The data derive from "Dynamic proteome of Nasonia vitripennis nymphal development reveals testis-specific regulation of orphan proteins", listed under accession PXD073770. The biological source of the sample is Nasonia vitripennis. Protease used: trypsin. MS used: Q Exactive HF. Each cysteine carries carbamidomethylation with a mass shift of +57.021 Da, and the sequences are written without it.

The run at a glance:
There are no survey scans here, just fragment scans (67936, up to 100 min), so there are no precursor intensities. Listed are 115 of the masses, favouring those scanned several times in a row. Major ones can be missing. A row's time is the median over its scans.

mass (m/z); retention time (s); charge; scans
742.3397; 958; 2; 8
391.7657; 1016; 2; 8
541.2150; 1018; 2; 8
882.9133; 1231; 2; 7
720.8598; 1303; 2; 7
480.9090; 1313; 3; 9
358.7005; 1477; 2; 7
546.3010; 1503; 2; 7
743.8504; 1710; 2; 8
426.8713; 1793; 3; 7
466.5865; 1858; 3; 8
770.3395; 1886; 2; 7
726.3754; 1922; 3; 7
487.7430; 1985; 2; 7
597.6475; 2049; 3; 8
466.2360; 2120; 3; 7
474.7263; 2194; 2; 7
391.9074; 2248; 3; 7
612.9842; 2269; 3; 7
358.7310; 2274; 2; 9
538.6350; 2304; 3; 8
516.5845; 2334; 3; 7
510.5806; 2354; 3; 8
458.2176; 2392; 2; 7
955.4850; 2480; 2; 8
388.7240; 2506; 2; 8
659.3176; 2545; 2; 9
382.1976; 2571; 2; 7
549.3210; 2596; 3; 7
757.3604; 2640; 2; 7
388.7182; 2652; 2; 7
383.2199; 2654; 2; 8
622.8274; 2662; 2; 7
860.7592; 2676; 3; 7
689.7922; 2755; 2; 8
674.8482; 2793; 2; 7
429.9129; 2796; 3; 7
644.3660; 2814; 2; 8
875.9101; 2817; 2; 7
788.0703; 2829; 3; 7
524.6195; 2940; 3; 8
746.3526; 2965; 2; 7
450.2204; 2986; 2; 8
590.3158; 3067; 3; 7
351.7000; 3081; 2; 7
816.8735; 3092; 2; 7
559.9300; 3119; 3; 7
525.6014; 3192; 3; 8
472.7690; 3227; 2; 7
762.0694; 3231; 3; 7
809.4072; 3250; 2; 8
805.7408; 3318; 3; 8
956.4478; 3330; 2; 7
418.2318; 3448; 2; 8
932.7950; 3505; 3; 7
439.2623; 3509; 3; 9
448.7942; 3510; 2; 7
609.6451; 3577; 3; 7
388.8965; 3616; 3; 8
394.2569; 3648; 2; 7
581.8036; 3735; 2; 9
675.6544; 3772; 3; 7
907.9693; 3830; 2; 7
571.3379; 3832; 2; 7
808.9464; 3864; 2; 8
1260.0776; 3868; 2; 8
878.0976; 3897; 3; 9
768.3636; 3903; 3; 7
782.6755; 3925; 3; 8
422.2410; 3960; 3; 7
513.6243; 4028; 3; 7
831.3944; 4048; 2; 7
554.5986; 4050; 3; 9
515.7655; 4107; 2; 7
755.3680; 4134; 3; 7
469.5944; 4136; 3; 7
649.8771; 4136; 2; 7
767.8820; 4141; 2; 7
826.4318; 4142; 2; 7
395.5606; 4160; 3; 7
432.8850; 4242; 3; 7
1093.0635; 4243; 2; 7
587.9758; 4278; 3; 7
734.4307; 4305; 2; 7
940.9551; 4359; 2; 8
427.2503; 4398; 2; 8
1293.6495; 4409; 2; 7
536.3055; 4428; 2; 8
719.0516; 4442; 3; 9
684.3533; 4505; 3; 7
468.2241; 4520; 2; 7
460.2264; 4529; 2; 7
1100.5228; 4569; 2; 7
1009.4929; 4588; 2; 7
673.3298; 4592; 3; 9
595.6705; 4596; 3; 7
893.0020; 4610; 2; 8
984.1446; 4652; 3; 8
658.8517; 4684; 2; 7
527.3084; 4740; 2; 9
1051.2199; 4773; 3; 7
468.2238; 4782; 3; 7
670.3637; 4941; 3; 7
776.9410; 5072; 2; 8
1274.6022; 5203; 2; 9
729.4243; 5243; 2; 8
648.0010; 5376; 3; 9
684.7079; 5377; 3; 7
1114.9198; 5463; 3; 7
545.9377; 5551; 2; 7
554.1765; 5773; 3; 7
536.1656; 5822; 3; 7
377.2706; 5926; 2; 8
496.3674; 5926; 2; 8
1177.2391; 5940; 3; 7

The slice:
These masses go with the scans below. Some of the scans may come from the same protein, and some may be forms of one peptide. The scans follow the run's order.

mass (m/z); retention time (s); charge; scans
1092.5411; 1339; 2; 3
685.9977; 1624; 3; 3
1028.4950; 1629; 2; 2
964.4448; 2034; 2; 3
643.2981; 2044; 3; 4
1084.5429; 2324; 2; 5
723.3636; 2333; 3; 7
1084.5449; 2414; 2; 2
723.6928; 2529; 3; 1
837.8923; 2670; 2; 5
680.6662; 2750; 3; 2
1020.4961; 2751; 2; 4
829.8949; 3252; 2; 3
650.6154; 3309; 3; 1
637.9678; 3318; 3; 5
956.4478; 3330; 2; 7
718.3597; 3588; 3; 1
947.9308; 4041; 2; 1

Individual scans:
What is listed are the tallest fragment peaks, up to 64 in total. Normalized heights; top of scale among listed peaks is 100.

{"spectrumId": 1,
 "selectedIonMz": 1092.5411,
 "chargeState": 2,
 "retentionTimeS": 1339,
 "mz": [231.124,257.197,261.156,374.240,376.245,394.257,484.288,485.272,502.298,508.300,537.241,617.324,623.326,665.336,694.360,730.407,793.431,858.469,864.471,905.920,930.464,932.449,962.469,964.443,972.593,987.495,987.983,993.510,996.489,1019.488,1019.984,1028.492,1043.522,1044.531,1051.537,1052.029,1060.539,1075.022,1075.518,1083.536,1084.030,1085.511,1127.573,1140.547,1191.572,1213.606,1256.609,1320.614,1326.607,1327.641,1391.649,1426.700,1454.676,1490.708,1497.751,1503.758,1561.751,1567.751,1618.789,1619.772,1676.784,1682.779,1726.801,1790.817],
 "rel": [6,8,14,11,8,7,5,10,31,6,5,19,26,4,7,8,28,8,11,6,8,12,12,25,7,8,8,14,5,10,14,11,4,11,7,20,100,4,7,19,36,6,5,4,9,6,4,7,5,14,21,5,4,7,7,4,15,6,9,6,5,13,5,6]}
Proposed peptides:
#1 KKHNDAVAEM(ox)GEQIDQLNK: almost certain, 99%
Source protein: Myosin heavy chain, muscle (A0A7M7QTN5)
Explained peaks:
| m/z | ion |
|---|---|
| 257.197 | b(2) |
| 261.156 | y(2) |
| 374.240 | y(3) |
| 376.245 | b(3)-H2O |
| 394.257 | b(3) |
| 484.288 | y(4)-H2O |
| 485.272 | y(4)-NH3 |
| 502.298 | y(4) |
| 508.300 | b(4) |
| 617.324 | y(5) |
| 623.326 | b(5) |
| 694.360 | b(6) |
| 730.407 | y(6) |
| 793.431 | b(7) |
| 858.469 | y(7) |
| 864.471 | b(8) |
| 905.920 | b(16)++ |
| 932.449 | y(17)-CH4SO++ |
| 962.469 | b(17)++ |
| 964.443 | y(17)++ |
| 993.510 | b(9) |
| 996.489 | y(18)-CH4SO++ |
| 1019.488 | b(18)++ |
| 1019.984 | y(18)-NH3++ |
| 1028.492 | y(18)++ |
| 1044.531 | y(9) |
| 1060.539 | precursor-CH4SO++ |
| 1083.536 | precursor-H2O++ |
| 1084.030 | precursor-NH3++ |
| 1127.573 | y(10)-CH4SO |
| 1140.547 | b(10) |
| 1191.572 | y(10) |
| 1256.609 | y(11)-CH4SO |
| 1320.614 | y(11) |
| 1326.607 | b(12) |
| 1327.641 | y(12)-CH4SO |
| 1391.649 | y(12) |
| 1454.676 | b(13) |
| 1490.708 | y(13) |
| 1497.751 | y(14)-CH4SO |
| 1503.758 | b(14)-CH4SO |
| 1561.751 | y(14) |
| 1567.751 | b(14) |
| 1618.789 | b(15)-CH4SO |
| 1676.784 | y(15) |
| 1682.779 | b(15) |
| 1790.817 | y(16) |

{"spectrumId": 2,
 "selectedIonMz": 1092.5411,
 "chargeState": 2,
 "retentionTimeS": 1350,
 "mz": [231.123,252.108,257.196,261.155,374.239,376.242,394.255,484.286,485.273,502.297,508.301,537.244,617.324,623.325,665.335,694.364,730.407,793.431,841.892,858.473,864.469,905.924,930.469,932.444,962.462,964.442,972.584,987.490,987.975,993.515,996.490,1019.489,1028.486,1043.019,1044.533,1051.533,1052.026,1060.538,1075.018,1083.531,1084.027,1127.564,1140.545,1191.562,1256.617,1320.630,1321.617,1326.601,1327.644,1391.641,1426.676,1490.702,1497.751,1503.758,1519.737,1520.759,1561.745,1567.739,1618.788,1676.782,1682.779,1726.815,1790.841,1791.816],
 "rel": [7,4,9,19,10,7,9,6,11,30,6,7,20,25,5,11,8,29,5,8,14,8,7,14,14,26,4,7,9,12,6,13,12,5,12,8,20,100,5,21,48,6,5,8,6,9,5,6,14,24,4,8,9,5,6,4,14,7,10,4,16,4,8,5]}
Same precursor as scan 1 and at about the same time. Recurring here: that scan's y(10), y(12), y(13), y(14), y(15), y(16), y(17)++ and y(18)++.
Proposed peptides:
#1 KKHNDAVAEM(ox)GEQIDQLNK: almost certain, 99%
Source protein: Myosin heavy chain, muscle (A0A7M7QTN5)
Explained peaks:
| m/z | ion |
|---|---|
| 252.108 | int. HN |
| 257.196 | b(2) |
| 261.155 | y(2) |
| 374.239 | y(3) |
| 376.242 | b(3)-H2O |
| 394.255 | b(3) |
| 484.286 | y(4)-H2O |
| 485.273 | y(4)-NH3 |
| 502.297 | y(4) |
| 508.301 | b(4) |
| 617.324 | y(5) |
| 623.325 | b(5) |
| 694.364 | b(6) |
| 730.407 | y(6) |
| 793.431 | b(7) |
| 841.892 | b(15)++ |
| 858.473 | y(7) |
| 864.469 | b(8) |
| 905.924 | b(16)++ |
| 932.444 | y(17)-CH4SO++ |
| 962.462 | b(17)++ |
| 964.442 | y(17)++ |
| 993.515 | b(9) |
| 996.490 | y(18)-CH4SO++ |
| 1019.489 | b(18)++ |
| 1028.486 | y(18)++ |
| 1044.533 | y(9) |
| 1060.538 | precursor-CH4SO++ |
| 1083.531 | precursor-H2O++ |
| 1084.027 | precursor-NH3++ |
| 1127.564 | y(10)-CH4SO |
| 1140.545 | b(10) |
| 1191.562 | y(10) |
| 1256.617 | y(11)-CH4SO |
| 1326.601 | b(12) |
| 1327.644 | y(12)-CH4SO |
| 1391.641 | y(12) |
| 1490.702 | y(13) |
| 1497.751 | y(14)-CH4SO |
| 1503.758 | b(14)-CH4SO |
| 1561.745 | y(14) |
| 1567.739 | b(14) |
| 1618.788 | b(15)-CH4SO |
| 1676.782 | y(15) |
| 1682.779 | b(15) |
| 1726.815 | y(16)-CH4SO |
| 1790.841 | y(16) |

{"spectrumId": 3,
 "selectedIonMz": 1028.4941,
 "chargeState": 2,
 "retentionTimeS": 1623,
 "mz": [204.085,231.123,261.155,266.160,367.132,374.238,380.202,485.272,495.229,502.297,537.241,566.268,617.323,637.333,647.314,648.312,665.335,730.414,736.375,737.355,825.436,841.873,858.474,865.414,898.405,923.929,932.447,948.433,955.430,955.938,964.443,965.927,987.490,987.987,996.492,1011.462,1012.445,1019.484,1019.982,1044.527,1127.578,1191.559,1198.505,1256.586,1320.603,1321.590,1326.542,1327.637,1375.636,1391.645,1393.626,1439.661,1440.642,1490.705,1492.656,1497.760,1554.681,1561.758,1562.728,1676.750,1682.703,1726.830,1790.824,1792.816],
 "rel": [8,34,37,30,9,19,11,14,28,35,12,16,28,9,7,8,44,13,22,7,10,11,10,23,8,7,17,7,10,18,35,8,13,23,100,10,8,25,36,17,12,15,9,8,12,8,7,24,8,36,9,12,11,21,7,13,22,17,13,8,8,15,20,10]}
Relative to scan 1, the neutral mass is about 128.09 Da lighter. Recurring here: scan 1's y(10), y(11), y(12), y(13), y(14), y(15), y(16) and y(17)++. Moved by the same mass: that scan's b(3) to 266.160 (b(2) here), b(4) to 380.202 (b(3) here), b(5) to 495.229 (b(4) here), b(6) to 566.268 (b(5) here), b(7) to 665.335 (b(6) here).
Proposed peptides:
#1 KHNDAVAEM(ox)GEQIDQLNK: almost certain, 99%
Source protein: Myosin heavy chain, muscle (A0A7M7QTN5)
Explained peaks:
| m/z | ion |
|---|---|
| 261.155 | y(2) |
| 266.160 | b(2) |
| 367.132 | int. HND |
| 374.238 | y(3) |
| 380.202 | b(3) |
| 485.272 | y(4)-NH3 |
| 495.229 | b(4) |
| 502.297 | y(4) |
| 566.268 | b(5) |
| 617.323 | y(5) |
| 647.314 | b(6)-H2O |
| 648.312 | b(6)-NH3 |
| 665.335 | b(6) |
| 730.414 | y(6) |
| 736.375 | b(7) |
| 737.355 | y(13)-NH3++ |
| 841.873 | b(15)++ |
| 858.474 | y(7) |
| 865.414 | b(8) |
| 898.405 | b(16)++ |
| 932.447 | y(17)-CH4SO++ |
| 955.430 | b(17)++ |
| 955.938 | y(17)-NH3++ |
| 964.443 | y(17)++ |
| 996.492 | precursor-CH4SO++ |
| 1012.445 | b(9) |
| 1019.484 | precursor-H2O++ |
| 1019.982 | precursor-NH3++ |
| 1044.527 | y(9) |
| 1191.559 | y(10) |
| 1198.505 | b(11) |
| 1320.603 | y(11) |
| 1327.637 | y(12)-CH4SO |
| 1391.645 | y(12) |
| 1439.661 | b(13) |
| 1490.705 | y(13) |
| 1554.681 | b(14) |
| 1561.758 | y(14) |
| 1676.750 | y(15) |
| 1726.830 | y(16)-CH4SO |
| 1790.824 | y(16) |

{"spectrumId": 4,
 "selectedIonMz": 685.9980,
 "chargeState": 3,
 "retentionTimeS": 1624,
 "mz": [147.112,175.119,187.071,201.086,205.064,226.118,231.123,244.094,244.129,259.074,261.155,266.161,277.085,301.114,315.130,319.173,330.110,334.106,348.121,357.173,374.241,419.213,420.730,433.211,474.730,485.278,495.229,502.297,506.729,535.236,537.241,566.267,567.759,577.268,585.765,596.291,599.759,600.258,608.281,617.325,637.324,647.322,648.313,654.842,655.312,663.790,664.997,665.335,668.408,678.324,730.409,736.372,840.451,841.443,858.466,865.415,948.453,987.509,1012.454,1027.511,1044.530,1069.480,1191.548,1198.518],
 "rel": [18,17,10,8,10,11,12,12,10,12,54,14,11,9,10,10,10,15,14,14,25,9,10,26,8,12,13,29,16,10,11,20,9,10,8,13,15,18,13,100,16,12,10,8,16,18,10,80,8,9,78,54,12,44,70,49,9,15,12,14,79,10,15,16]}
The same neutral mass as scan 3, at another charge and at about the same time. Shared peaks include scan 3's b(11), y(2), y(3), y(4), y(5), y(6), y(7) and y(9).
Proposed peptides:
#1 KHNDAVAEM(ox)GEQIDQLNK: almost certain, 99%
Source protein: Myosin heavy chain, muscle (A0A7M7QTN5)
Explained peaks:
| m/z | ion |
|---|---|
| 147.112 | y(1) |
| 187.071 | int. DA |
| 201.086 | int. AE |
| 205.064 | int. M(ox)G |
| 244.094 | int. DQ |
| 244.129 | y(2)-NH3 |
| 259.074 | int. EM(ox)-H2O |
| 261.155 | y(2) |
| 266.161 | b(2) |
| 277.085 | int. EM(ox) |
| 301.114 | int. NDA |
| 315.130 | int. GEQ |
| 330.110 | int. AEM(ox)-H2O |
| 334.106 | int. EM(ox)G |
| 348.121 | int. AEM(ox) |
| 357.173 | int. QID |
| 374.241 | y(3) |
| 420.730 | y(7)-H2O++ |
| 433.211 | b(8)++ |
| 495.229 | b(4) |
| 502.297 | y(4) |
| 506.729 | b(9)++ |
| 535.236 | b(10)++ |
| 566.267 | b(5) |
| 596.291 | y(10)++ |
| 599.759 | b(11)++ |
| 600.258 | b(11)++ iso1 |
| 617.325 | y(5) |
| 647.322 | b(6)-H2O |
| 648.313 | b(6)-NH3 |
| 663.790 | b(12)++ |
| 665.335 | b(6) |
| 730.409 | y(6) |
| 736.372 | b(7) |
| 840.451 | y(7)-H2O |
| 841.443 | y(7)-NH3 |
| 858.466 | y(7) |
| 865.415 | b(8) |
| 948.453 | b(9)-CH4SO |
| 987.509 | y(8) |
| 1012.454 | b(9) |
| 1027.511 | y(9)-NH3 |
| 1044.530 | y(9) |
| 1069.480 | b(10) |
| 1198.518 | b(11) |

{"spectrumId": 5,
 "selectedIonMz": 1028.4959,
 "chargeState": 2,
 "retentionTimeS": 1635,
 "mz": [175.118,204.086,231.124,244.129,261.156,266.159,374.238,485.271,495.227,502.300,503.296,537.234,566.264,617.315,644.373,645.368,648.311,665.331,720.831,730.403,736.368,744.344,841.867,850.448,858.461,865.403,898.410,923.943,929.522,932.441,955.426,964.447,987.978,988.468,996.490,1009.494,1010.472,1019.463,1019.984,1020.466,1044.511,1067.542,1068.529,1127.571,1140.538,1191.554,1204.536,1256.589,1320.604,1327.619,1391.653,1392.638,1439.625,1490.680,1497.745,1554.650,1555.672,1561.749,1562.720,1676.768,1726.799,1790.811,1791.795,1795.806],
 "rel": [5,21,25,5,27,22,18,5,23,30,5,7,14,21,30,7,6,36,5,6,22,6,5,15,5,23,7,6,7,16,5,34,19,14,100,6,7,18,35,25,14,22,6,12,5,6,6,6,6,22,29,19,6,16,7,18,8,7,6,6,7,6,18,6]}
Same precursor as scan 3 and at about the same time. Recurring here: that scan's y(10), y(11), y(12), y(13), y(14), y(15), y(16) and y(17)++.
Proposed peptides:
#1 KHNDAVAEM(ox)GEQIDQLNK: almost certain, 99%
Source protein: Myosin heavy chain, muscle (A0A7M7QTN5)
Explained peaks:
| m/z | ion |
|---|---|
| 244.129 | y(2)-NH3 |
| 261.156 | y(2) |
| 266.159 | b(2) |
| 374.238 | y(3) |
| 485.271 | y(4)-NH3 |
| 495.227 | b(4) |
| 502.300 | y(4) |
| 566.264 | b(5) |
| 617.315 | y(5) |
| 648.311 | b(6)-NH3 |
| 665.331 | b(6) |
| 730.403 | y(6) |
| 736.368 | b(7) |
| 841.867 | b(15)++ |
| 858.461 | y(7) |
| 865.403 | b(8) |
| 898.410 | b(16)++ |
| 932.441 | y(17)-CH4SO++ |
| 955.426 | b(17)++ |
| 964.447 | y(17)++ |
| 996.490 | precursor-CH4SO++ |
| 1019.463 | precursor-H2O++ |
| 1019.984 | precursor-NH3++ |
| 1044.511 | y(9) |
| 1191.554 | y(10) |
| 1320.604 | y(11) |
| 1391.653 | y(12) |
| 1439.625 | b(13) |
| 1490.680 | y(13) |
| 1497.745 | y(14)-CH4SO |
| 1554.650 | b(14) |
| 1561.749 | y(14) |
| 1676.768 | y(15) |
| 1790.811 | y(16) |
| 1795.806 | b(16) |

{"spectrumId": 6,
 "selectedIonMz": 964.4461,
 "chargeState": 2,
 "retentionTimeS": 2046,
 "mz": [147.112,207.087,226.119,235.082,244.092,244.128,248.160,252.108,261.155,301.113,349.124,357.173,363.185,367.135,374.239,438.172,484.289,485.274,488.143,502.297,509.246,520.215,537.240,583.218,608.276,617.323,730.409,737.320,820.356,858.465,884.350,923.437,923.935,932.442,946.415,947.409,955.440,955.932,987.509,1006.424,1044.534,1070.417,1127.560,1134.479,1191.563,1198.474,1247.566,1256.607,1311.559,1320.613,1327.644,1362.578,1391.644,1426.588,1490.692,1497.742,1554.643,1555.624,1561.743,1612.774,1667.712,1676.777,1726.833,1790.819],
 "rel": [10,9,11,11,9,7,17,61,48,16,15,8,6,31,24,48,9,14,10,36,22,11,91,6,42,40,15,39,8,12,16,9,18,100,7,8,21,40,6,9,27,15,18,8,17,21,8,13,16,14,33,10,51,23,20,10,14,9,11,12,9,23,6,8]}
Compared with scan 4, the neutral mass is about 128.09 Da lighter. The peaks in common include scan 4's y(2), y(3), y(4), y(5), y(6), y(7), y(8) and y(9). Moved by the same mass: that scan's b(4) to 367.135 (b(3) here), b(5) to 438.172 (b(4) here), b(6) to 537.240 (b(5) here), b(7) to 608.276 (b(6) here), b(8) to 737.320 (b(7) here).
Proposed peptides:
#1 HNDAVAEM(ox)GEQIDQLNK: almost certain, 99%
Source protein: Myosin heavy chain, muscle (A0A7M7QTN5)
Explained peaks:
| m/z | ion |
|---|---|
| 147.112 | y(1) |
| 235.082 | b(2)-NH3 |
| 244.092 | int. DQ |
| 244.128 | y(2)-NH3 |
| 252.108 | b(2) |
| 261.155 | y(2) |
| 301.113 | int. NDA |
| 349.124 | b(3)-H2O |
| 357.173 | int. QID |
| 367.135 | b(3) |
| 374.239 | y(3) |
| 438.172 | b(4) |
| 484.289 | y(4)-H2O |
| 485.274 | y(4)-NH3 |
| 502.297 | y(4) |
| 509.246 | a(5) |
| 520.215 | b(5)-NH3 |
| 537.240 | b(5) |
| 608.276 | b(6) |
| 617.323 | y(5) |
| 730.409 | y(6) |
| 737.320 | b(7) |
| 820.356 | b(8)-CH4SO |
| 858.465 | y(7) |
| 884.350 | b(8) |
| 932.442 | precursor-CH4SO++ |
| 955.440 | precursor-H2O++ |
| 955.932 | precursor-NH3++ |
| 987.509 | y(8) |
| 1006.424 | b(10)-CH4SO |
| 1044.534 | y(9) |
| 1070.417 | b(10) |
| 1127.560 | y(10)-CH4SO |
| 1134.479 | b(11)-CH4SO |
| 1191.563 | y(10) |
| 1198.474 | b(11) |
| 1247.566 | b(12)-CH4SO |
| 1256.607 | y(11)-CH4SO |
| 1311.559 | b(12) |
| 1320.613 | y(11) |
| 1327.644 | y(12)-CH4SO |
| 1362.578 | b(13)-CH4SO |
| 1391.644 | y(12) |
| 1426.588 | b(13) |
| 1497.742 | y(14)-CH4SO |
| 1554.643 | b(14) |
| 1561.743 | y(14) |
| 1612.774 | y(15)-CH4SO |
| 1676.777 | y(15) |
| 1790.819 | y(16) |

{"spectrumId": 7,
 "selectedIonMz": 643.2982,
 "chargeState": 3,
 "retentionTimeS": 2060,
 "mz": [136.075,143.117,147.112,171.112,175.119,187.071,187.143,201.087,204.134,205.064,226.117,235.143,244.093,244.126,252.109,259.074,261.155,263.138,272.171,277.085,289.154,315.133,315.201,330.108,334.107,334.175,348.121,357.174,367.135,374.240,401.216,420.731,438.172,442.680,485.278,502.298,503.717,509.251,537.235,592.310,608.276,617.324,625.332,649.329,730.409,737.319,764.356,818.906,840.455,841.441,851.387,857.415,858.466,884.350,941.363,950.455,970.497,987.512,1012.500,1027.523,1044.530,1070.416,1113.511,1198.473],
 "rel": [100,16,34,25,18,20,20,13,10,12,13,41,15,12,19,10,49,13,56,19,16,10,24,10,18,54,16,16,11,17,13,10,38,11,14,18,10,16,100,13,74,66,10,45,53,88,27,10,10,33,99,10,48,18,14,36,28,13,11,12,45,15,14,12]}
The same neutral mass as scan 6, in a different charge state and at about the same time. The peaks in common include that scan's y(2), y(3), y(4), y(5), y(6), y(7), y(8) and y(9).
Proposed peptides:
#1 HNDAVAEM(ox)GEQIDQLNK: almost certain, 99%
Source protein: Myosin heavy chain, muscle (A0A7M7QTN5)
Explained peaks:
| m/z | ion |
|---|---|
| 143.117 | int. AV-CO |
| 147.112 | y(1) |
| 171.112 | int. AV |
| 187.071 | int. DA |
| 201.087 | int. AE |
| 205.064 | int. M(ox)G |
| 244.093 | int. DQ |
| 244.126 | y(2)-NH3 |
| 252.109 | b(2) |
| 259.074 | int. EM(ox)-H2O |
| 261.155 | y(2) |
| 277.085 | int. EM(ox) |
| 330.108 | int. AEM(ox)-H2O |
| 334.107 | int. EM(ox)G |
| 348.121 | int. AEM(ox) |
| 357.174 | int. QID |
| 367.135 | b(3) |
| 374.240 | y(3) |
| 420.731 | y(7)-H2O++ |
| 438.172 | b(4) |
| 442.680 | b(8)++ |
| 502.298 | y(4) |
| 537.235 | b(5) |
| 608.276 | b(6) |
| 617.324 | y(5) |
| 730.409 | y(6) |
| 737.319 | b(7) |
| 840.455 | y(7)-H2O |
| 841.441 | y(7)-NH3 |
| 858.466 | y(7) |
| 884.350 | b(8) |
| 987.512 | y(8) |
| 1044.530 | y(9) |
| 1070.416 | b(10) |
| 1198.473 | b(11) |

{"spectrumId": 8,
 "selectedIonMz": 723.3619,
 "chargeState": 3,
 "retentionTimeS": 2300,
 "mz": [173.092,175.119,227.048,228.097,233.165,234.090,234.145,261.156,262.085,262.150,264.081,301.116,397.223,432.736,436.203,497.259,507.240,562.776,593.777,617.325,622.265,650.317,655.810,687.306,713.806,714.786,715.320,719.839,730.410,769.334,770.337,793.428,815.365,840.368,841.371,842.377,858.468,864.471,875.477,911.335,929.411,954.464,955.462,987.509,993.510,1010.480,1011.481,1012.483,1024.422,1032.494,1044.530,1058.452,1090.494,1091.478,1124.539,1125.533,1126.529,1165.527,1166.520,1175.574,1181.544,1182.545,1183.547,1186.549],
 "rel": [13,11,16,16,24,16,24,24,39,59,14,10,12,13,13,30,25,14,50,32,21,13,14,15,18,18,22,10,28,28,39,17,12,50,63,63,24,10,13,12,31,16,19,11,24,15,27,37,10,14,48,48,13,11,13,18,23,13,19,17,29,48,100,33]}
Compared with scan 1, this peptide measures about 16.00 Da lighter. The peaks in common include that scan's b(7), b(8), b(9), y(2), y(5), y(6), y(7) and y(9). Moved by the same mass, divided by the ion's charge: scan 1's b(10) to 1124.539, b(17)++ to 954.464, b(18)++ to 1011.481, y(10) to 1175.574.
Proposed peptides:
#1 KKHNDAVAEMGEQIDQLNK: almost certain, 99%
Source protein: Myosin heavy chain, muscle (A0A7M7QTN5)
Explained peaks:
| m/z | ion |
|---|---|
| 261.156 | y(2) |
| 301.116 | int. NDA |
| 397.223 | b(7)++ |
| 432.736 | b(8)++ |
| 497.259 | b(9)++ |
| 562.776 | b(10)++ |
| 617.325 | y(5) |
| 655.810 | b(12)++ |
| 719.839 | b(13)++ |
| 730.410 | y(6) |
| 793.428 | b(7) |
| 858.468 | y(7) |
| 864.471 | b(8) |
| 954.464 | b(17)++ |
| 987.509 | y(8) |
| 993.510 | b(9) |
| 1011.481 | b(18)++ |
| 1044.530 | y(9) |
| 1124.539 | b(10) |
| 1125.533 | b(10) iso1 |
| 1126.529 | b(10) iso2 |
| 1175.574 | y(10) |
Probable second peptide in the scan: TCGNGLAFDASDSK, 2+, precursor 721.81. Ions: y(2) 234.145, b(2) 262.085, y(4) 436.203, y(5) 507.240, y(6) 622.265, y(7) 769.334, y(8) 840.368, y(10) 1010.480, y(12) 1181.544

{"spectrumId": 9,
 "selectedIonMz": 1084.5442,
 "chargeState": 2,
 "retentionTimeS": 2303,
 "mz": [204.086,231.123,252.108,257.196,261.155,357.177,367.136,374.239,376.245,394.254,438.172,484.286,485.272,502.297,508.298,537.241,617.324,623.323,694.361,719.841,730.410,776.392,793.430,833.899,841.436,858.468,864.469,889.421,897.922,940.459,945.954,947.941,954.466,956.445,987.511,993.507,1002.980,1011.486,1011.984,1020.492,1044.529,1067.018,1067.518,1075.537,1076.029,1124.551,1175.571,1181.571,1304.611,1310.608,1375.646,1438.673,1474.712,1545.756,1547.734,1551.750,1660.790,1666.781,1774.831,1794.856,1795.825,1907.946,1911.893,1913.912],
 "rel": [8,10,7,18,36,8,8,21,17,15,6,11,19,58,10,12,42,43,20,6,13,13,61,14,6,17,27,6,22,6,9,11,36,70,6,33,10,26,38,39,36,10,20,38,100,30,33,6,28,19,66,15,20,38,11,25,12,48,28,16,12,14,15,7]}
The same neutral mass as scan 8, in a different charge state and at about the same time. Shared peaks include that scan's b(18)++, y(2), y(5), y(6), y(7), y(8), y(9) and y(10).
Proposed peptides:
#1 KKHNDAVAEMGEQIDQLNK: almost certain, 99%
Source protein: Myosin heavy chain, muscle (A0A7M7QTN5)
Explained peaks:
| m/z | ion |
|---|---|
| 252.108 | int. HN |
| 257.196 | b(2) |
| 261.155 | y(2) |
| 357.177 | int. QID |
| 367.136 | int. HND |
| 374.239 | y(3) |
| 376.245 | b(3)-H2O |
| 394.254 | b(3) |
| 438.172 | int. HNDA |
| 484.286 | y(4)-H2O |
| 485.272 | y(4)-NH3 |
| 502.297 | y(4) |
| 508.298 | b(4) |
| 617.324 | y(5) |
| 623.323 | b(5) |
| 694.361 | b(6) |
| 719.841 | b(13)++ |
| 730.410 | y(6) |
| 793.430 | b(7) |
| 833.899 | b(15)++ |
| 841.436 | y(7)-NH3 |
| 858.468 | y(7) |
| 864.469 | b(8) |
| 889.421 | b(16)-NH3++ |
| 897.922 | b(16)++ |
| 945.954 | b(17)-NH3++ |
| 947.941 | y(17)-NH3++ |
| 954.466 | b(17)++ |
| 956.445 | y(17)++ |
| 987.511 | y(8) |
| 993.507 | b(9) |
| 1002.980 | b(18)-NH3++ |
| 1011.486 | b(18)++ |
| 1011.984 | y(18)-NH3++ |
| 1020.492 | y(18)++ |
| 1044.529 | y(9) |
| 1075.537 | precursor-H2O++ |
| 1076.029 | precursor-NH3++ |
| 1124.551 | b(10) |
| 1175.571 | y(10) |
| 1181.571 | b(11) |
| 1304.611 | y(11) |
| 1310.608 | b(12) |
| 1375.646 | y(12) |
| 1438.673 | b(13) |
| 1474.712 | y(13) |
| 1545.756 | y(14) |
| 1551.750 | b(14) |
| 1660.790 | y(15) |
| 1666.781 | b(15) |
| 1774.831 | y(16) |
| 1794.856 | b(16) |
| 1907.946 | b(17) |
| 1911.893 | y(17) |

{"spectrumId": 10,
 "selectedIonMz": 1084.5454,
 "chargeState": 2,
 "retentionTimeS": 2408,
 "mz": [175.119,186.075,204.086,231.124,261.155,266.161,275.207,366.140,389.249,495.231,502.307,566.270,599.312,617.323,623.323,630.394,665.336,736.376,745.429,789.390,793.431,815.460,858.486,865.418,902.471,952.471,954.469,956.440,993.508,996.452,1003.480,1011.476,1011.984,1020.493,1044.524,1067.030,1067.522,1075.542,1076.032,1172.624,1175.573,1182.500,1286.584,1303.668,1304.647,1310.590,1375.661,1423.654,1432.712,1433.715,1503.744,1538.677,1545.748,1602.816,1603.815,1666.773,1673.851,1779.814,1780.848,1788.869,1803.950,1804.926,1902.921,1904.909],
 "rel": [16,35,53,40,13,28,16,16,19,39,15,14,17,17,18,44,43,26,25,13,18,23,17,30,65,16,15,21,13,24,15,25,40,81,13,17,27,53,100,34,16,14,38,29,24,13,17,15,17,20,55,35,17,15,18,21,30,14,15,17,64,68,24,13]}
Proposed peptides: unassigned

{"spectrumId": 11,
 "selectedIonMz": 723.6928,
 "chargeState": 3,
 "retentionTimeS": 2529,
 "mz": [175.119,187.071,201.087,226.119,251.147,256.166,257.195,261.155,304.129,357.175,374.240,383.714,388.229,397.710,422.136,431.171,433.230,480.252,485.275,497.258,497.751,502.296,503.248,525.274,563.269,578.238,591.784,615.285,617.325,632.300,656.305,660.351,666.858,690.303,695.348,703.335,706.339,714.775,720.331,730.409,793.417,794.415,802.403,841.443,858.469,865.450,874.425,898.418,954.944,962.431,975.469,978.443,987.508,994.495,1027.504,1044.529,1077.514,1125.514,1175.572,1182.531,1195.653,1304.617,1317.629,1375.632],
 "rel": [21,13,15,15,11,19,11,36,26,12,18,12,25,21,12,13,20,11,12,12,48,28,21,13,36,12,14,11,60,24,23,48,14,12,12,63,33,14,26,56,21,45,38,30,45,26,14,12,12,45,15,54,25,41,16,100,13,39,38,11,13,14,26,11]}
Compared with scan 9, the neutral mass is about 0.98 Da heavier. Shared peaks include that scan's y(4), y(5), y(6), y(7), y(8), y(9), y(10) and y(11). Moved by the same mass, divided by the ion's charge: that scan's b(6) to 695.348, b(7) to 794.415, b(8) to 865.450, b(9) to 994.495, b(13)++ to 720.331.
Proposed peptides:
#1 KKHN(deam)DAVAEMGEQIDQLNK: highly likely, 90%
Source protein: Myosin heavy chain, muscle (A0A7M7QTN5)
Explained peaks:
| m/z | ion |
|---|---|
| 187.071 | int. DA |
| 201.087 | int. AE |
| 257.195 | b(2) |
| 261.155 | y(2) |
| 357.175 | int. QID |
| 374.240 | y(3) |
| 397.710 | b(7)++ |
| 433.230 | b(8)++ |
| 485.275 | y(4)-NH3 |
| 497.751 | b(9)++ |
| 502.296 | y(4) |
| 563.269 | b(10)++ |
| 591.784 | b(11)++ |
| 617.325 | y(5) |
| 656.305 | b(12)++ |
| 695.348 | b(6) |
| 720.331 | b(13)++ |
| 730.409 | y(6) |
| 794.415 | b(7) |
| 841.443 | y(7)-NH3 |
| 858.469 | y(7) |
| 865.450 | b(8) |
| 898.418 | b(16)++ |
| 987.508 | y(8) |
| 994.495 | b(9) |
| 1027.504 | y(9)-NH3 |
| 1044.529 | y(9) |
| 1175.572 | y(10) |
| 1304.617 | y(11) |

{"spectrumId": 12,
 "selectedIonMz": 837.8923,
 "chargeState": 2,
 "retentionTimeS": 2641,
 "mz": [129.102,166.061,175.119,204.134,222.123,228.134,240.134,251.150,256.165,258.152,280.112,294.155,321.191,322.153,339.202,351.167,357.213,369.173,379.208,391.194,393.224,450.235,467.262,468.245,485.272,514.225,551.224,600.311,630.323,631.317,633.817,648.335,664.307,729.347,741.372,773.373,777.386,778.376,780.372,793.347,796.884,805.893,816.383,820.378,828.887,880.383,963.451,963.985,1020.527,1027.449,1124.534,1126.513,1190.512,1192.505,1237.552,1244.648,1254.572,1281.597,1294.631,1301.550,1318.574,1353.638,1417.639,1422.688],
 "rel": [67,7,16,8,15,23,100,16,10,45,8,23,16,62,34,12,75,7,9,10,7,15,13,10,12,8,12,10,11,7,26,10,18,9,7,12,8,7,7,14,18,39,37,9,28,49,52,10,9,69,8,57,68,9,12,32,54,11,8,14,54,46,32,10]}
Proposed peptides:
#1 EKVQYFSELNDM(ox)R: almost certain, 99%
Source protein: Myosin heavy chain, muscle (A0A7M7QTN5)
Explained peaks:
| m/z | ion |
|---|---|
| 175.119 | y(1) |
| 228.134 | int. VQ |
| 240.134 | b(2)-H2O |
| 322.153 | y(2) |
| 339.202 | b(3)-H2O |
| 357.213 | b(3) |
| 391.194 | int. VQY |
| 467.262 | b(4)-H2O |
| 468.245 | b(4)-NH3 |
| 485.272 | b(4) |
| 514.225 | y(8)++ |
| 551.224 | y(4) |
| 600.311 | y(5)-CH4SO |
| 630.323 | b(5)-H2O |
| 648.335 | b(5) |
| 664.307 | y(5) |
| 729.347 | y(6)-CH4SO |
| 741.372 | y(12)-CH4SO++ |
| 773.373 | y(12)++ |
| 777.386 | b(6)-H2O |
| 778.376 | b(6)-NH3 |
| 793.347 | y(6) |
| 805.893 | precursor-CH4SO++ |
| 816.383 | y(7)-CH4SO |
| 828.887 | precursor-H2O++ |
| 880.383 | y(7) |
| 963.451 | y(8)-CH4SO |
| 1027.449 | y(8) |
| 1126.513 | y(9)-CH4SO |
| 1190.512 | y(9) |
| 1254.572 | y(10)-CH4SO |
| 1301.550 | y(10)-NH3 |
| 1318.574 | y(10) |
| 1353.638 | b(11) |
| 1417.639 | y(11) |

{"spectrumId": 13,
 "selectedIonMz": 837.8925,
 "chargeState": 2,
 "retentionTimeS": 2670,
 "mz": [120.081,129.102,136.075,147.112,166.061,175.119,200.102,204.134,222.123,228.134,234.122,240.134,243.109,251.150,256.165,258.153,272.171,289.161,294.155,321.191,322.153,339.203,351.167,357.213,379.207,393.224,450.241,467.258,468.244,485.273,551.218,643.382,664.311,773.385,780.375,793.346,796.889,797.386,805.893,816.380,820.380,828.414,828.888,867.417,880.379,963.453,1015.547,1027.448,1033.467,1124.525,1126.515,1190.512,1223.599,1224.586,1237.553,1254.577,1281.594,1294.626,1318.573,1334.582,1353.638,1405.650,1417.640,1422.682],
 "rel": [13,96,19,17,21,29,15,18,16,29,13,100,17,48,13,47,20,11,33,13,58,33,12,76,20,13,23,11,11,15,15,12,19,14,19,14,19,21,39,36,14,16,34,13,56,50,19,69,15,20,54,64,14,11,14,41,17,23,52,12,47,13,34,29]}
Same precursor as scan 12 and at about the same time. Recurring here: scan 12's y(4), y(5), y(6), y(7), y(8), y(9), y(10) and y(11).
Proposed peptides:
#1 EKVQYFSELNDM(ox)R: almost certain, 99%
Source protein: Myosin heavy chain, muscle (A0A7M7QTN5)
Explained peaks:
| m/z | ion |
|---|---|
| 120.081 | F immonium |
| 136.075 | Y immonium |
| 175.119 | y(1) |
| 228.134 | int. VQ |
| 240.134 | b(2)-H2O |
| 322.153 | y(2) |
| 339.203 | b(3)-H2O |
| 357.213 | b(3) |
| 467.258 | b(4)-H2O |
| 468.244 | b(4)-NH3 |
| 485.273 | b(4) |
| 551.218 | y(4) |
| 664.311 | y(5) |
| 793.346 | y(6) |
| 805.893 | precursor-CH4SO++ |
| 816.380 | y(7)-CH4SO |
| 828.888 | precursor-H2O++ |
| 880.379 | y(7) |
| 963.453 | y(8)-CH4SO |
| 1027.448 | y(8) |
| 1126.515 | y(9)-CH4SO |
| 1190.512 | y(9) |
| 1254.577 | y(10)-CH4SO |
| 1318.573 | y(10) |
| 1353.638 | b(11) |
| 1417.640 | y(11) |

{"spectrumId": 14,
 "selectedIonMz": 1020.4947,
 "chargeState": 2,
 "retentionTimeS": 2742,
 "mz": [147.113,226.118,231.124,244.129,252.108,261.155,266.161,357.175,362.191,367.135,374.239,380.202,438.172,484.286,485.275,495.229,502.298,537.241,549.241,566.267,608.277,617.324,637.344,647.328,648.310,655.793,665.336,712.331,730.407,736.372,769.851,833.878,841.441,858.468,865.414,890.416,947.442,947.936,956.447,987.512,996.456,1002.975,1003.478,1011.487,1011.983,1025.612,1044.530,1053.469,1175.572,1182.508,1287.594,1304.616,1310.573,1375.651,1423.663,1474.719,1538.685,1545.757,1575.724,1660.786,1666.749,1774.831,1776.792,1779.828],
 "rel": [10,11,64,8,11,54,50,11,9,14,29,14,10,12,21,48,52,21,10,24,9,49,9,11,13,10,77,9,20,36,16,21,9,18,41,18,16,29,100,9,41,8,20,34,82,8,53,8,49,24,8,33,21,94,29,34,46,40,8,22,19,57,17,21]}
Compared with scan 4, the neutral mass is about 16.00 Da lighter. The peaks in common include scan 4's y(2), y(3), y(4), y(5), y(6), y(7), y(8) and y(9). Shifted by that mass, divided by the ion's charge: scan 4's b(9) to 996.456, b(10) to 1053.469, b(12)++ to 655.793.
Proposed peptides:
#1 KHNDAVAEMGEQIDQLNK: almost certain, 99%
Source protein: Myosin heavy chain, muscle (A0A7M7QTN5)
Explained peaks:
| m/z | ion |
|---|---|
| 147.113 | y(1) |
| 244.129 | y(2)-NH3 |
| 252.108 | int. HN |
| 261.155 | y(2) |
| 266.161 | b(2) |
| 357.175 | int. QID |
| 362.191 | b(3)-H2O |
| 367.135 | int. HND |
| 374.239 | y(3) |
| 380.202 | b(3) |
| 438.172 | int. HNDA |
| 484.286 | y(4)-H2O |
| 485.275 | y(4)-NH3 |
| 495.229 | b(4) |
| 502.298 | y(4) |
| 549.241 | b(5)-NH3 |
| 566.267 | b(5) |
| 617.324 | y(5) |
| 637.344 | a(6) |
| 647.328 | b(6)-H2O |
| 648.310 | b(6)-NH3 |
| 655.793 | b(12)++ |
| 665.336 | b(6) |
| 712.331 | b(13)++ |
| 730.407 | y(6) |
| 736.372 | b(7) |
| 769.851 | b(14)++ |
| 833.878 | b(15)++ |
| 841.441 | y(7)-NH3 |
| 858.468 | y(7) |
| 865.414 | b(8) |
| 890.416 | b(16)++ |
| 947.442 | b(17)++ |
| 947.936 | y(17)-NH3++ |
| 956.447 | y(17)++ |
| 987.512 | y(8) |
| 996.456 | b(9) |
| 1011.487 | precursor-H2O++ |
| 1011.983 | precursor-NH3++ |
| 1044.530 | y(9) |
| 1053.469 | b(10) |
| 1175.572 | y(10) |
| 1287.594 | y(11)-NH3 |
| 1304.616 | y(11) |
| 1310.573 | b(12) |
| 1375.651 | y(12) |
| 1423.663 | b(13) |
| 1474.719 | y(13) |
| 1538.685 | b(14) |
| 1545.757 | y(14) |
| 1660.786 | y(15) |
| 1666.749 | b(15) |
| 1774.831 | y(16) |
| 1779.828 | b(16) |

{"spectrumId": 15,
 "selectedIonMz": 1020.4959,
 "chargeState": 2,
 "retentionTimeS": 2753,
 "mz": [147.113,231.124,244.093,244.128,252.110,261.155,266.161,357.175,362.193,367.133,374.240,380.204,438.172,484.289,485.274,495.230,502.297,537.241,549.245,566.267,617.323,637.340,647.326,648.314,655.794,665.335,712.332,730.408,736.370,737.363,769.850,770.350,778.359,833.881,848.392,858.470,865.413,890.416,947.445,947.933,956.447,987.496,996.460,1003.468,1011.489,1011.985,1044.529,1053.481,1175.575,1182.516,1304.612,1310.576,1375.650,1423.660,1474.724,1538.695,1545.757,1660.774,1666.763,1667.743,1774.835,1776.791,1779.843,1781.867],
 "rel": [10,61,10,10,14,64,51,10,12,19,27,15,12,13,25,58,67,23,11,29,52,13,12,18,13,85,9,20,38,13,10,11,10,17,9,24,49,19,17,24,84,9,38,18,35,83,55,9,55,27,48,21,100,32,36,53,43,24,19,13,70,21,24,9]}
Same precursor as scan 14 and at about the same time. The peaks in common include scan 14's y(10), y(11), y(12), y(13), y(14), y(15), y(16) and y(17)++.
Proposed peptides:
#1 KHNDAVAEMGEQIDQLNK: almost certain, 99%
Source protein: Myosin heavy chain, muscle (A0A7M7QTN5)
Explained peaks:
| m/z | ion |
|---|---|
| 147.113 | y(1) |
| 244.093 | int. DQ |
| 244.128 | y(2)-NH3 |
| 252.110 | int. HN |
| 261.155 | y(2) |
| 266.161 | b(2) |
| 357.175 | int. QID |
| 362.193 | b(3)-H2O |
| 367.133 | int. HND |
| 374.240 | y(3) |
| 380.204 | b(3) |
| 438.172 | int. HNDA |
| 484.289 | y(4)-H2O |
| 485.274 | y(4)-NH3 |
| 495.230 | b(4) |
| 502.297 | y(4) |
| 549.245 | b(5)-NH3 |
| 566.267 | b(5) |
| 617.323 | y(5) |
| 637.340 | a(6) |
| 647.326 | b(6)-H2O |
| 648.314 | b(6)-NH3 |
| 655.794 | b(12)++ |
| 665.335 | b(6) |
| 712.332 | b(13)++ |
| 730.408 | y(6) |
| 736.370 | b(7) |
| 769.850 | b(14)++ |
| 770.350 | b(14)++ iso1 |
| 833.881 | b(15)++ |
| 848.392 | b(8)-NH3 |
| 858.470 | y(7) |
| 865.413 | b(8) |
| 890.416 | b(16)++ |
| 947.445 | b(17)++ |
| 947.933 | y(17)-NH3++ |
| 956.447 | y(17)++ |
| 987.496 | y(8) |
| 996.460 | b(9) |
| 1011.489 | precursor-H2O++ |
| 1011.985 | precursor-NH3++ |
| 1044.529 | y(9) |
| 1053.481 | b(10) |
| 1175.575 | y(10) |
| 1182.516 | b(11) |
| 1304.612 | y(11) |
| 1310.576 | b(12) |
| 1375.650 | y(12) |
| 1423.660 | b(13) |
| 1474.724 | y(13) |
| 1538.695 | b(14) |
| 1545.757 | y(14) |
| 1660.774 | y(15) |
| 1666.763 | b(15) |
| 1774.835 | y(16) |
| 1779.843 | b(16) |

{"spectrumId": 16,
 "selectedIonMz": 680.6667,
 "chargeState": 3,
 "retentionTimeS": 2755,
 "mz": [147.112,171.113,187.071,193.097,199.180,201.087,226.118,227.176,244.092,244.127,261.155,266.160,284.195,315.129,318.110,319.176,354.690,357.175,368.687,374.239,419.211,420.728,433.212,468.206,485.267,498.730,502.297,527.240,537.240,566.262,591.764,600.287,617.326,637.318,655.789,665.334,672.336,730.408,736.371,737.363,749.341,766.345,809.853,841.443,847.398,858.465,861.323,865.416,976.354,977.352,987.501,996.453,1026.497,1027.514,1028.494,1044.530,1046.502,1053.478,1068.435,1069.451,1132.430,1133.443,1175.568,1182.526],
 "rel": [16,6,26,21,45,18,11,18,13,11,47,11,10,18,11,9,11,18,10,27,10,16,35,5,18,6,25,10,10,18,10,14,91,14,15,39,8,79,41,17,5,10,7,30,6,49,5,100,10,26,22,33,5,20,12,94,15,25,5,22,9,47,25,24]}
The same neutral mass as scan 15, at another charge and at about the same time. Shared peaks include that scan's y(3), y(4), y(5), y(6), y(7), y(8), y(9) and y(10).
Proposed peptides:
#1 KHNDAVAEMGEQIDQLNK: almost certain, 99%
Source protein: Myosin heavy chain, muscle (A0A7M7QTN5)
Explained peaks:
| m/z | ion |
|---|---|
| 147.112 | y(1) |
| 171.113 | int. AV |
| 187.071 | int. DA |
| 201.087 | int. AE |
| 244.092 | int. DQ |
| 244.127 | y(2)-NH3 |
| 261.155 | y(2) |
| 266.160 | b(2) |
| 315.129 | int. GEQ |
| 318.110 | int. EMG |
| 357.175 | int. QID |
| 368.687 | b(7)++ |
| 374.239 | y(3) |
| 420.728 | y(7)-H2O++ |
| 433.212 | b(8)++ |
| 485.267 | y(4)-NH3 |
| 498.730 | b(9)++ |
| 502.297 | y(4) |
| 527.240 | b(10)++ |
| 566.262 | b(5) |
| 591.764 | b(11)++ |
| 617.326 | y(5) |
| 655.789 | b(12)++ |
| 665.334 | b(6) |
| 730.408 | y(6) |
| 736.371 | b(7) |
| 841.443 | y(7)-NH3 |
| 847.398 | b(8)-H2O |
| 858.465 | y(7) |
| 865.416 | b(8) |
| 987.501 | y(8) |
| 996.453 | b(9) |
| 1044.530 | y(9) |
| 1053.478 | b(10) |
| 1175.568 | y(10) |
| 1182.526 | b(11) |

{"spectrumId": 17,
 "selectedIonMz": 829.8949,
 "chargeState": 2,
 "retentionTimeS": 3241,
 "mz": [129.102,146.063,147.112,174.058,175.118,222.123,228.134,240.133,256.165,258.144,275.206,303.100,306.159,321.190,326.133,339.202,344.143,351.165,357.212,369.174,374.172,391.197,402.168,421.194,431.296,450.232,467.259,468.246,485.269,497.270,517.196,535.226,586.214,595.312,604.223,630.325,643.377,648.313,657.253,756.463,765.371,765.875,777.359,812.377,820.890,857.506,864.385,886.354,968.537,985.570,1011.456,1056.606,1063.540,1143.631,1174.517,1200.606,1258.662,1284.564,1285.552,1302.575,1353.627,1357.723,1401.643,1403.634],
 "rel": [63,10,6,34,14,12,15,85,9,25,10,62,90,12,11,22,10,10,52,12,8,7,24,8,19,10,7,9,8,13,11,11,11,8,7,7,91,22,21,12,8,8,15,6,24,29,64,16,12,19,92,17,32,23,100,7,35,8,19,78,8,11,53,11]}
Compared with scan 12, this peptide measures about 15.99 Da lighter. Recurring here: that scan's b(3), b(4), b(11) and y(1). Moved by the same mass: scan 12's y(2) to 306.159, y(4) to 535.226, y(5) to 648.313, y(6) to 777.359, y(7) to 864.385.
Proposed peptides:
#1 EKVQYFSELNDMR: almost certain, 99%
Source protein: Myosin heavy chain, muscle (A0A7M7QTN5)
Explained peaks:
| m/z | ion |
|---|---|
| 175.118 | y(1) |
| 228.134 | int. VQ |
| 240.133 | b(2)-H2O |
| 258.144 | b(2) |
| 306.159 | y(2) |
| 339.202 | b(3)-H2O |
| 357.212 | b(3) |
| 391.197 | int. VQY |
| 467.259 | b(4)-H2O |
| 468.246 | b(4)-NH3 |
| 485.269 | b(4) |
| 535.226 | y(4) |
| 630.325 | b(5)-H2O |
| 648.313 | y(5) |
| 765.371 | y(12)++ |
| 765.875 | y(12)++ iso1 |
| 777.359 | y(6) |
| 820.890 | precursor-H2O++ |
| 864.385 | y(7) |
| 1011.456 | y(8) |
| 1174.517 | y(9) |
| 1284.564 | y(10)-H2O |
| 1285.552 | y(10)-NH3 |
| 1302.575 | y(10) |
| 1353.627 | b(11) |
| 1401.643 | y(11) |

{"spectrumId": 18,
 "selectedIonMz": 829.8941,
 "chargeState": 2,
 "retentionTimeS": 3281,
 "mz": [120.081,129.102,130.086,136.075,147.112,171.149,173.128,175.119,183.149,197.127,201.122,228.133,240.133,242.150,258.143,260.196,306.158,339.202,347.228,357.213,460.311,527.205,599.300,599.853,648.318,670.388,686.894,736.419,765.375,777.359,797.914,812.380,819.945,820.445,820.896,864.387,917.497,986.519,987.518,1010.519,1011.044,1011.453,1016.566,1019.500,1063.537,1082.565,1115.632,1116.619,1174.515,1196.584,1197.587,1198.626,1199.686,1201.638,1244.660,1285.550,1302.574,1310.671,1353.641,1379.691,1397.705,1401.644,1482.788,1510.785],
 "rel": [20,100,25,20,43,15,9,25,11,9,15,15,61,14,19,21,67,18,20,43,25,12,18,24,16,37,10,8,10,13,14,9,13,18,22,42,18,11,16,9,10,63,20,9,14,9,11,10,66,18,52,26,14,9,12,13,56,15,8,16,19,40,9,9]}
Same precursor as scan 17. The peaks in common include that scan's y(5), y(6), y(7), y(8), y(9), y(10), y(11) and y(12)++.
Proposed peptides:
#1 EKVQYFSELNDMR: almost certain, 99%
Source protein: Myosin heavy chain, muscle (A0A7M7QTN5)
Explained peaks:
| m/z | ion |
|---|---|
| 120.081 | F immonium |
| 136.075 | Y immonium |
| 175.119 | y(1) |
| 228.133 | int. VQ |
| 240.133 | b(2)-H2O |
| 258.143 | b(2) |
| 306.158 | y(2) |
| 339.202 | b(3)-H2O |
| 357.213 | b(3) |
| 648.318 | y(5) |
| 765.375 | y(12)++ |
| 777.359 | y(6) |
| 820.896 | precursor-H2O++ |
| 864.387 | y(7) |
| 1011.453 | y(8) |
| 1174.515 | y(9) |
| 1285.550 | y(10)-NH3 |
| 1302.574 | y(10) |
| 1353.641 | b(11) |
| 1401.644 | y(11) |
Probable second peptide in the scan: ALRDTLPNEADLSIK, 2+, precursor 828.45. Ions: y(1) 147.112, y(2) 260.196, y(3) 347.228, y(4) 460.311, b(6) 670.388, y(9) 986.519, b(9) 1010.519, b(11) 1196.584

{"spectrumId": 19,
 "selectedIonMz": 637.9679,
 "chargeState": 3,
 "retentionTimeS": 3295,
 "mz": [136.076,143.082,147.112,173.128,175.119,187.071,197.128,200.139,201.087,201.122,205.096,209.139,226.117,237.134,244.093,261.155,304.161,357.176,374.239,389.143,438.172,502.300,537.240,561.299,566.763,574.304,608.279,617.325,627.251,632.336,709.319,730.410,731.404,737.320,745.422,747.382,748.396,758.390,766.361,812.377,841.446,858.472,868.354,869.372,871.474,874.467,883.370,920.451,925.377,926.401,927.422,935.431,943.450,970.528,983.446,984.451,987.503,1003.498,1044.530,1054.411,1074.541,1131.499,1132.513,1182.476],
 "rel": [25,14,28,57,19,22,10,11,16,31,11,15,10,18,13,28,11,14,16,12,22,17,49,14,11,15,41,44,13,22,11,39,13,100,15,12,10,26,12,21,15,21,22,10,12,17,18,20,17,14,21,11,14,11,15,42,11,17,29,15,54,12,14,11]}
Against scan 7, this peptide measures about 15.99 Da lighter. Recurring here: scan 7's y(2), y(3), y(4), y(5), y(6), y(7), y(8) and y(9). Shifted by that mass: that scan's b(8) to 868.354, b(10) to 1054.411, b(11) to 1182.476.
Proposed peptides:
#1 HNDAVAEMGEQIDQLNK: almost certain, 99%
Source protein: Myosin heavy chain, muscle (A0A7M7QTN5)
Explained peaks:
| m/z | ion |
|---|---|
| 147.112 | y(1) |
| 261.155 | y(2) |
| 357.176 | int. QID |
| 374.239 | y(3) |
| 438.172 | b(4) |
| 502.300 | y(4) |
| 537.240 | b(5) |
| 608.279 | b(6) |
| 617.325 | y(5) |
| 730.410 | y(6) |
| 737.320 | b(7) |
| 841.446 | y(7)-NH3 |
| 858.472 | y(7) |
| 868.354 | b(8) |
| 925.377 | b(9) |
| 987.503 | y(8) |
| 1044.530 | y(9) |
| 1054.411 | b(10) |
| 1182.476 | b(11) |

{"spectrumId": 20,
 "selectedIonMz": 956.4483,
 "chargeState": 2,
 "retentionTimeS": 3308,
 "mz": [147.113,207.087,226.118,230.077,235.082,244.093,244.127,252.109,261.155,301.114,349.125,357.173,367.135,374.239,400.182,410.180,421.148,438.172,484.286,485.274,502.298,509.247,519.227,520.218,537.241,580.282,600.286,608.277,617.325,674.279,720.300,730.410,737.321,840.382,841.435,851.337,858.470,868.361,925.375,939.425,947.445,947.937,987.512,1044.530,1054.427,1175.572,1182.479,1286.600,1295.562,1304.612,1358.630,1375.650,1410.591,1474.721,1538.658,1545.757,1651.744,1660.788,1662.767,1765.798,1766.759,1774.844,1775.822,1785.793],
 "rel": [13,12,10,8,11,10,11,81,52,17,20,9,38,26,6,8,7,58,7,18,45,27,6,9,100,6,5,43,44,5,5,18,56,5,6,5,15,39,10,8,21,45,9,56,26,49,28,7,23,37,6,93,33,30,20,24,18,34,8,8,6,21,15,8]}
Same neutral mass as scan 19, at another charge and at about the same time. Shared peaks include scan 19's y(2), y(3), y(4), y(5), y(6), y(7), y(8) and y(9).
Proposed peptides:
#1 HNDAVAEMGEQIDQLNK: almost certain, 99%
Source protein: Myosin heavy chain, muscle (A0A7M7QTN5)
Explained peaks:
| m/z | ion |
|---|---|
| 147.113 | y(1) |
| 230.077 | int. ND |
| 235.082 | b(2)-NH3 |
| 244.093 | int. DQ |
| 244.127 | y(2)-NH3 |
| 252.109 | b(2) |
| 261.155 | y(2) |
| 301.114 | int. NDA |
| 349.125 | b(3)-H2O |
| 367.135 | b(3) |
| 374.239 | y(3) |
| 400.182 | int. NDAV |
| 410.180 | a(4) |
| 421.148 | b(4)-NH3 |
| 438.172 | b(4) |
| 484.286 | y(4)-H2O |
| 485.274 | y(4)-NH3 |
| 502.298 | y(4) |
| 509.247 | a(5) |
| 519.227 | b(5)-H2O |
| 520.218 | b(5)-NH3 |
| 537.241 | b(5) |
| 580.282 | a(6) |
| 608.277 | b(6) |
| 617.325 | y(5) |
| 720.300 | b(7)-NH3 |
| 730.410 | y(6) |
| 737.321 | b(7) |
| 841.435 | y(7)-NH3 |
| 851.337 | b(8)-NH3 |
| 858.470 | y(7) |
| 868.361 | b(8) |
| 925.375 | b(9) |
| 947.445 | precursor-H2O++ |
| 947.937 | precursor-NH3++ |
| 987.512 | y(8) |
| 1044.530 | y(9) |
| 1054.427 | b(10) |
| 1175.572 | y(10) |
| 1182.479 | b(11) |
| 1286.600 | y(11)-H2O |
| 1295.562 | b(12) |
| 1304.612 | y(11) |
| 1358.630 | y(12)-NH3 |
| 1375.650 | y(12) |
| 1410.591 | b(13) |
| 1474.721 | y(13) |
| 1538.658 | b(14) |
| 1545.757 | y(14) |
| 1651.744 | b(15) |
| 1660.788 | y(15) |

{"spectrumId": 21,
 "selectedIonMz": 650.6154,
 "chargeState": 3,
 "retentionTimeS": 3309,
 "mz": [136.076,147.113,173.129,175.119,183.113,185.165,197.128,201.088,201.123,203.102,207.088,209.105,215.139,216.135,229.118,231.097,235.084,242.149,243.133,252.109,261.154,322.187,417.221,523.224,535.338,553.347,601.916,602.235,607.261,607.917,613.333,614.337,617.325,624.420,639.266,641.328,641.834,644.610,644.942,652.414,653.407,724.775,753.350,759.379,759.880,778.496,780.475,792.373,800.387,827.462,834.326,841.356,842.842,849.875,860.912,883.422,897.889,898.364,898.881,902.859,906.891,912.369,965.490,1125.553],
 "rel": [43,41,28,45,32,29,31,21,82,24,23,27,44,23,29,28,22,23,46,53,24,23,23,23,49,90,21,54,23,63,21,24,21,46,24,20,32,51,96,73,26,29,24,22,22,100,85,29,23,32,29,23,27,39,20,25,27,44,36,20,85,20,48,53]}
Proposed peptides: none found

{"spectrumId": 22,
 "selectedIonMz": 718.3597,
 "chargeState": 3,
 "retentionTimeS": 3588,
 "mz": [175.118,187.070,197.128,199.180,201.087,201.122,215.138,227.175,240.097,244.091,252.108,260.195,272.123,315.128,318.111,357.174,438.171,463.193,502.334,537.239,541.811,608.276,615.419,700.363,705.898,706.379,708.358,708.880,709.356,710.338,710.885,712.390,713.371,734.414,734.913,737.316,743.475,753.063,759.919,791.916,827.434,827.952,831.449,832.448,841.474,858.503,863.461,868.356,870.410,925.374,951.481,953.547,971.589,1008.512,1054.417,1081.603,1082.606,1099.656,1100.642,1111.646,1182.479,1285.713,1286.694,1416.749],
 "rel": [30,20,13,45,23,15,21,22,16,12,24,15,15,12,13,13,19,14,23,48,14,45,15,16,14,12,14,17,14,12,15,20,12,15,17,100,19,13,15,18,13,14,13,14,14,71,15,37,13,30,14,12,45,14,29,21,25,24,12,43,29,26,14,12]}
Relative to scan 20, the neutral mass is about 241.18 Da heavier. Shared peaks include scan 20's b(4), b(5), b(6), b(7), b(8), b(9), b(10) and b(11). Moved by the same mass: that scan's y(2) to 502.334 (y(4) here), y(3) to 615.419 (y(5) here), y(4) to 743.475 (y(6) here), y(5) to 858.503 (y(7) here), y(6) to 971.589 (y(8) here).
Proposed peptides:
#1 HNDAVAEMGEQIDQLNKIK: almost certain, 99%
Source protein: Myosin heavy chain, muscle (A0A7M7QTN5)
Explained peaks:
| m/z | ion |
|---|---|
| 187.070 | int. DA |
| 201.087 | int. AE |
| 244.091 | int. DQ |
| 252.108 | b(2) |
| 260.195 | y(2) |
| 315.128 | int. GEQ |
| 318.111 | int. EMG |
| 357.174 | int. QID |
| 438.171 | b(4) |
| 463.193 | b(9)++ |
| 502.334 | y(4) |
| 537.239 | b(5) |
| 541.811 | y(9)-NH3++ |
| 608.276 | b(6) |
| 615.419 | y(5) |
| 700.363 | y(12)-NH3++ |
| 708.880 | y(12)++ |
| 737.316 | b(7) |
| 743.475 | y(6) |
| 841.474 | y(7)-NH3 |
| 858.503 | y(7) |
| 868.356 | b(8) |
| 925.374 | b(9) |
| 951.481 | y(17)++ |
| 971.589 | y(8) |
| 1008.512 | y(18)++ |
| 1054.417 | b(10) |
| 1082.606 | y(9)-NH3 |
| 1099.656 | y(9) |
| 1182.479 | b(11) |
| 1285.713 | y(11) |
| 1416.749 | y(12) |

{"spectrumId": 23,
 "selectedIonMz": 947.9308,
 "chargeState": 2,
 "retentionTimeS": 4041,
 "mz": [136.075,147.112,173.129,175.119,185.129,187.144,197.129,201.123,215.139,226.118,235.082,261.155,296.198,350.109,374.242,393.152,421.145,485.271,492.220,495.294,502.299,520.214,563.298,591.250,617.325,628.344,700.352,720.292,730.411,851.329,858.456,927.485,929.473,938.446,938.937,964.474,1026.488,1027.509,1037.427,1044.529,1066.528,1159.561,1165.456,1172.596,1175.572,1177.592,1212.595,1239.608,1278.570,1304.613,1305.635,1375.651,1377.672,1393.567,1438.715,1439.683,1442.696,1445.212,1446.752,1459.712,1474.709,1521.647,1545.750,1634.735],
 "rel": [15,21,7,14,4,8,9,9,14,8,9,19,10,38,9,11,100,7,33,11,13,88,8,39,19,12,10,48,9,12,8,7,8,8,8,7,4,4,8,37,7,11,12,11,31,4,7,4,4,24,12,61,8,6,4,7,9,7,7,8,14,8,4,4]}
Compared with scan 19, this peptide measures about 17.03 Da lighter. The peaks in common include that scan's y(1), y(2), y(3), y(4), y(5), y(6) and y(9). Moved by the same mass: scan 19's b(4) to 421.145, b(5) to 520.214, b(6) to 591.250, b(7) to 720.292, b(8) to 851.329.
Proposed peptides:
#1 HN(-nh3)DAVAEMGEQIDQLNK: more likely than not, 70%
Source protein: Myosin heavy chain, muscle (A0A7M7QTN5), if the peptide is right
Explained peaks:
| m/z | ion |
|---|---|
| 147.112 | y(1) |
| 235.082 | b(2) |
| 261.155 | y(2) |
| 350.109 | b(3) |
| 374.242 | y(3) |
| 393.152 | a(4) |
| 421.145 | b(4) |
| 485.271 | y(4)-NH3 |
| 492.220 | a(5) |
| 502.299 | y(4) |
| 520.214 | b(5) |
| 591.250 | b(6) |
| 617.325 | y(5) |
| 720.292 | b(7) |
| 730.411 | y(6) |
| 851.329 | b(8) |
| 1027.509 | y(9)-NH3 |
| 1044.529 | y(9) |
| 1165.456 | b(11) |
| 1175.572 | y(10) |
| 1304.613 | y(11) |
| 1375.651 | y(12) |
| 1393.567 | b(13) |
| 1474.709 | y(13) |
| 1545.750 | y(14) |

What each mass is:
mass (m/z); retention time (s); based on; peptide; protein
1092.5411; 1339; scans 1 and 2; KKHNDAVAEM(ox)GEQIDQLNK; Myosin heavy chain, muscle (A0A7M7QTN5)
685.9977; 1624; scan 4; KHNDAVAEM(ox)GEQIDQLNK; Myosin heavy chain, muscle (A0A7M7QTN5)
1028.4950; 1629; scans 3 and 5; KHNDAVAEM(ox)GEQIDQLNK; Myosin heavy chain, muscle (A0A7M7QTN5)
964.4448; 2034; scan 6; HNDAVAEM(ox)GEQIDQLNK; Myosin heavy chain, muscle (A0A7M7QTN5)
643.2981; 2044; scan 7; HNDAVAEM(ox)GEQIDQLNK; Myosin heavy chain, muscle (A0A7M7QTN5)
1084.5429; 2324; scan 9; KKHNDAVAEMGEQIDQLNK; Myosin heavy chain, muscle (A0A7M7QTN5)
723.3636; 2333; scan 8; KKHNDAVAEMGEQIDQLNK; Myosin heavy chain, muscle (A0A7M7QTN5)
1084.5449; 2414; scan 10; not assigned; -
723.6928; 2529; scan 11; KKHN(deam)DAVAEMGEQIDQLNK; Myosin heavy chain, muscle (A0A7M7QTN5)
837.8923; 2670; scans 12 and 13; EKVQYFSELNDM(ox)R; Myosin heavy chain, muscle (A0A7M7QTN5)
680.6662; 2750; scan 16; KHNDAVAEMGEQIDQLNK; Myosin heavy chain, muscle (A0A7M7QTN5)
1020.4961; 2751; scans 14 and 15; KHNDAVAEMGEQIDQLNK; Myosin heavy chain, muscle (A0A7M7QTN5)
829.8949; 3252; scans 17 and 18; EKVQYFSELNDMR; Myosin heavy chain, muscle (A0A7M7QTN5)
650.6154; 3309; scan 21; not assigned; -
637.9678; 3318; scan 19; HNDAVAEMGEQIDQLNK; Myosin heavy chain, muscle (A0A7M7QTN5)
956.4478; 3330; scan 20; HNDAVAEMGEQIDQLNK; Myosin heavy chain, muscle (A0A7M7QTN5)
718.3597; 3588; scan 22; HNDAVAEMGEQIDQLNKIK; Myosin heavy chain, muscle (A0A7M7QTN5)
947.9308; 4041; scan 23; HN(-nh3)DAVAEMGEQIDQLNK (uncertain); Myosin heavy chain, muscle (A0A7M7QTN5), if the peptide is right

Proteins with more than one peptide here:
- Scans 1, 2, 3, 4, 5, 6, 7, 8, 9, 11, 12, 13, 14, 15, 16, 17, 18, 19, 20 and 22: 5 peptides of Myosin heavy chain, muscle (A0A7M7QTN5). These scans cover residues 1196-1216 and 1222-1234 of its 1965 residues. Scan 23 may belong here too.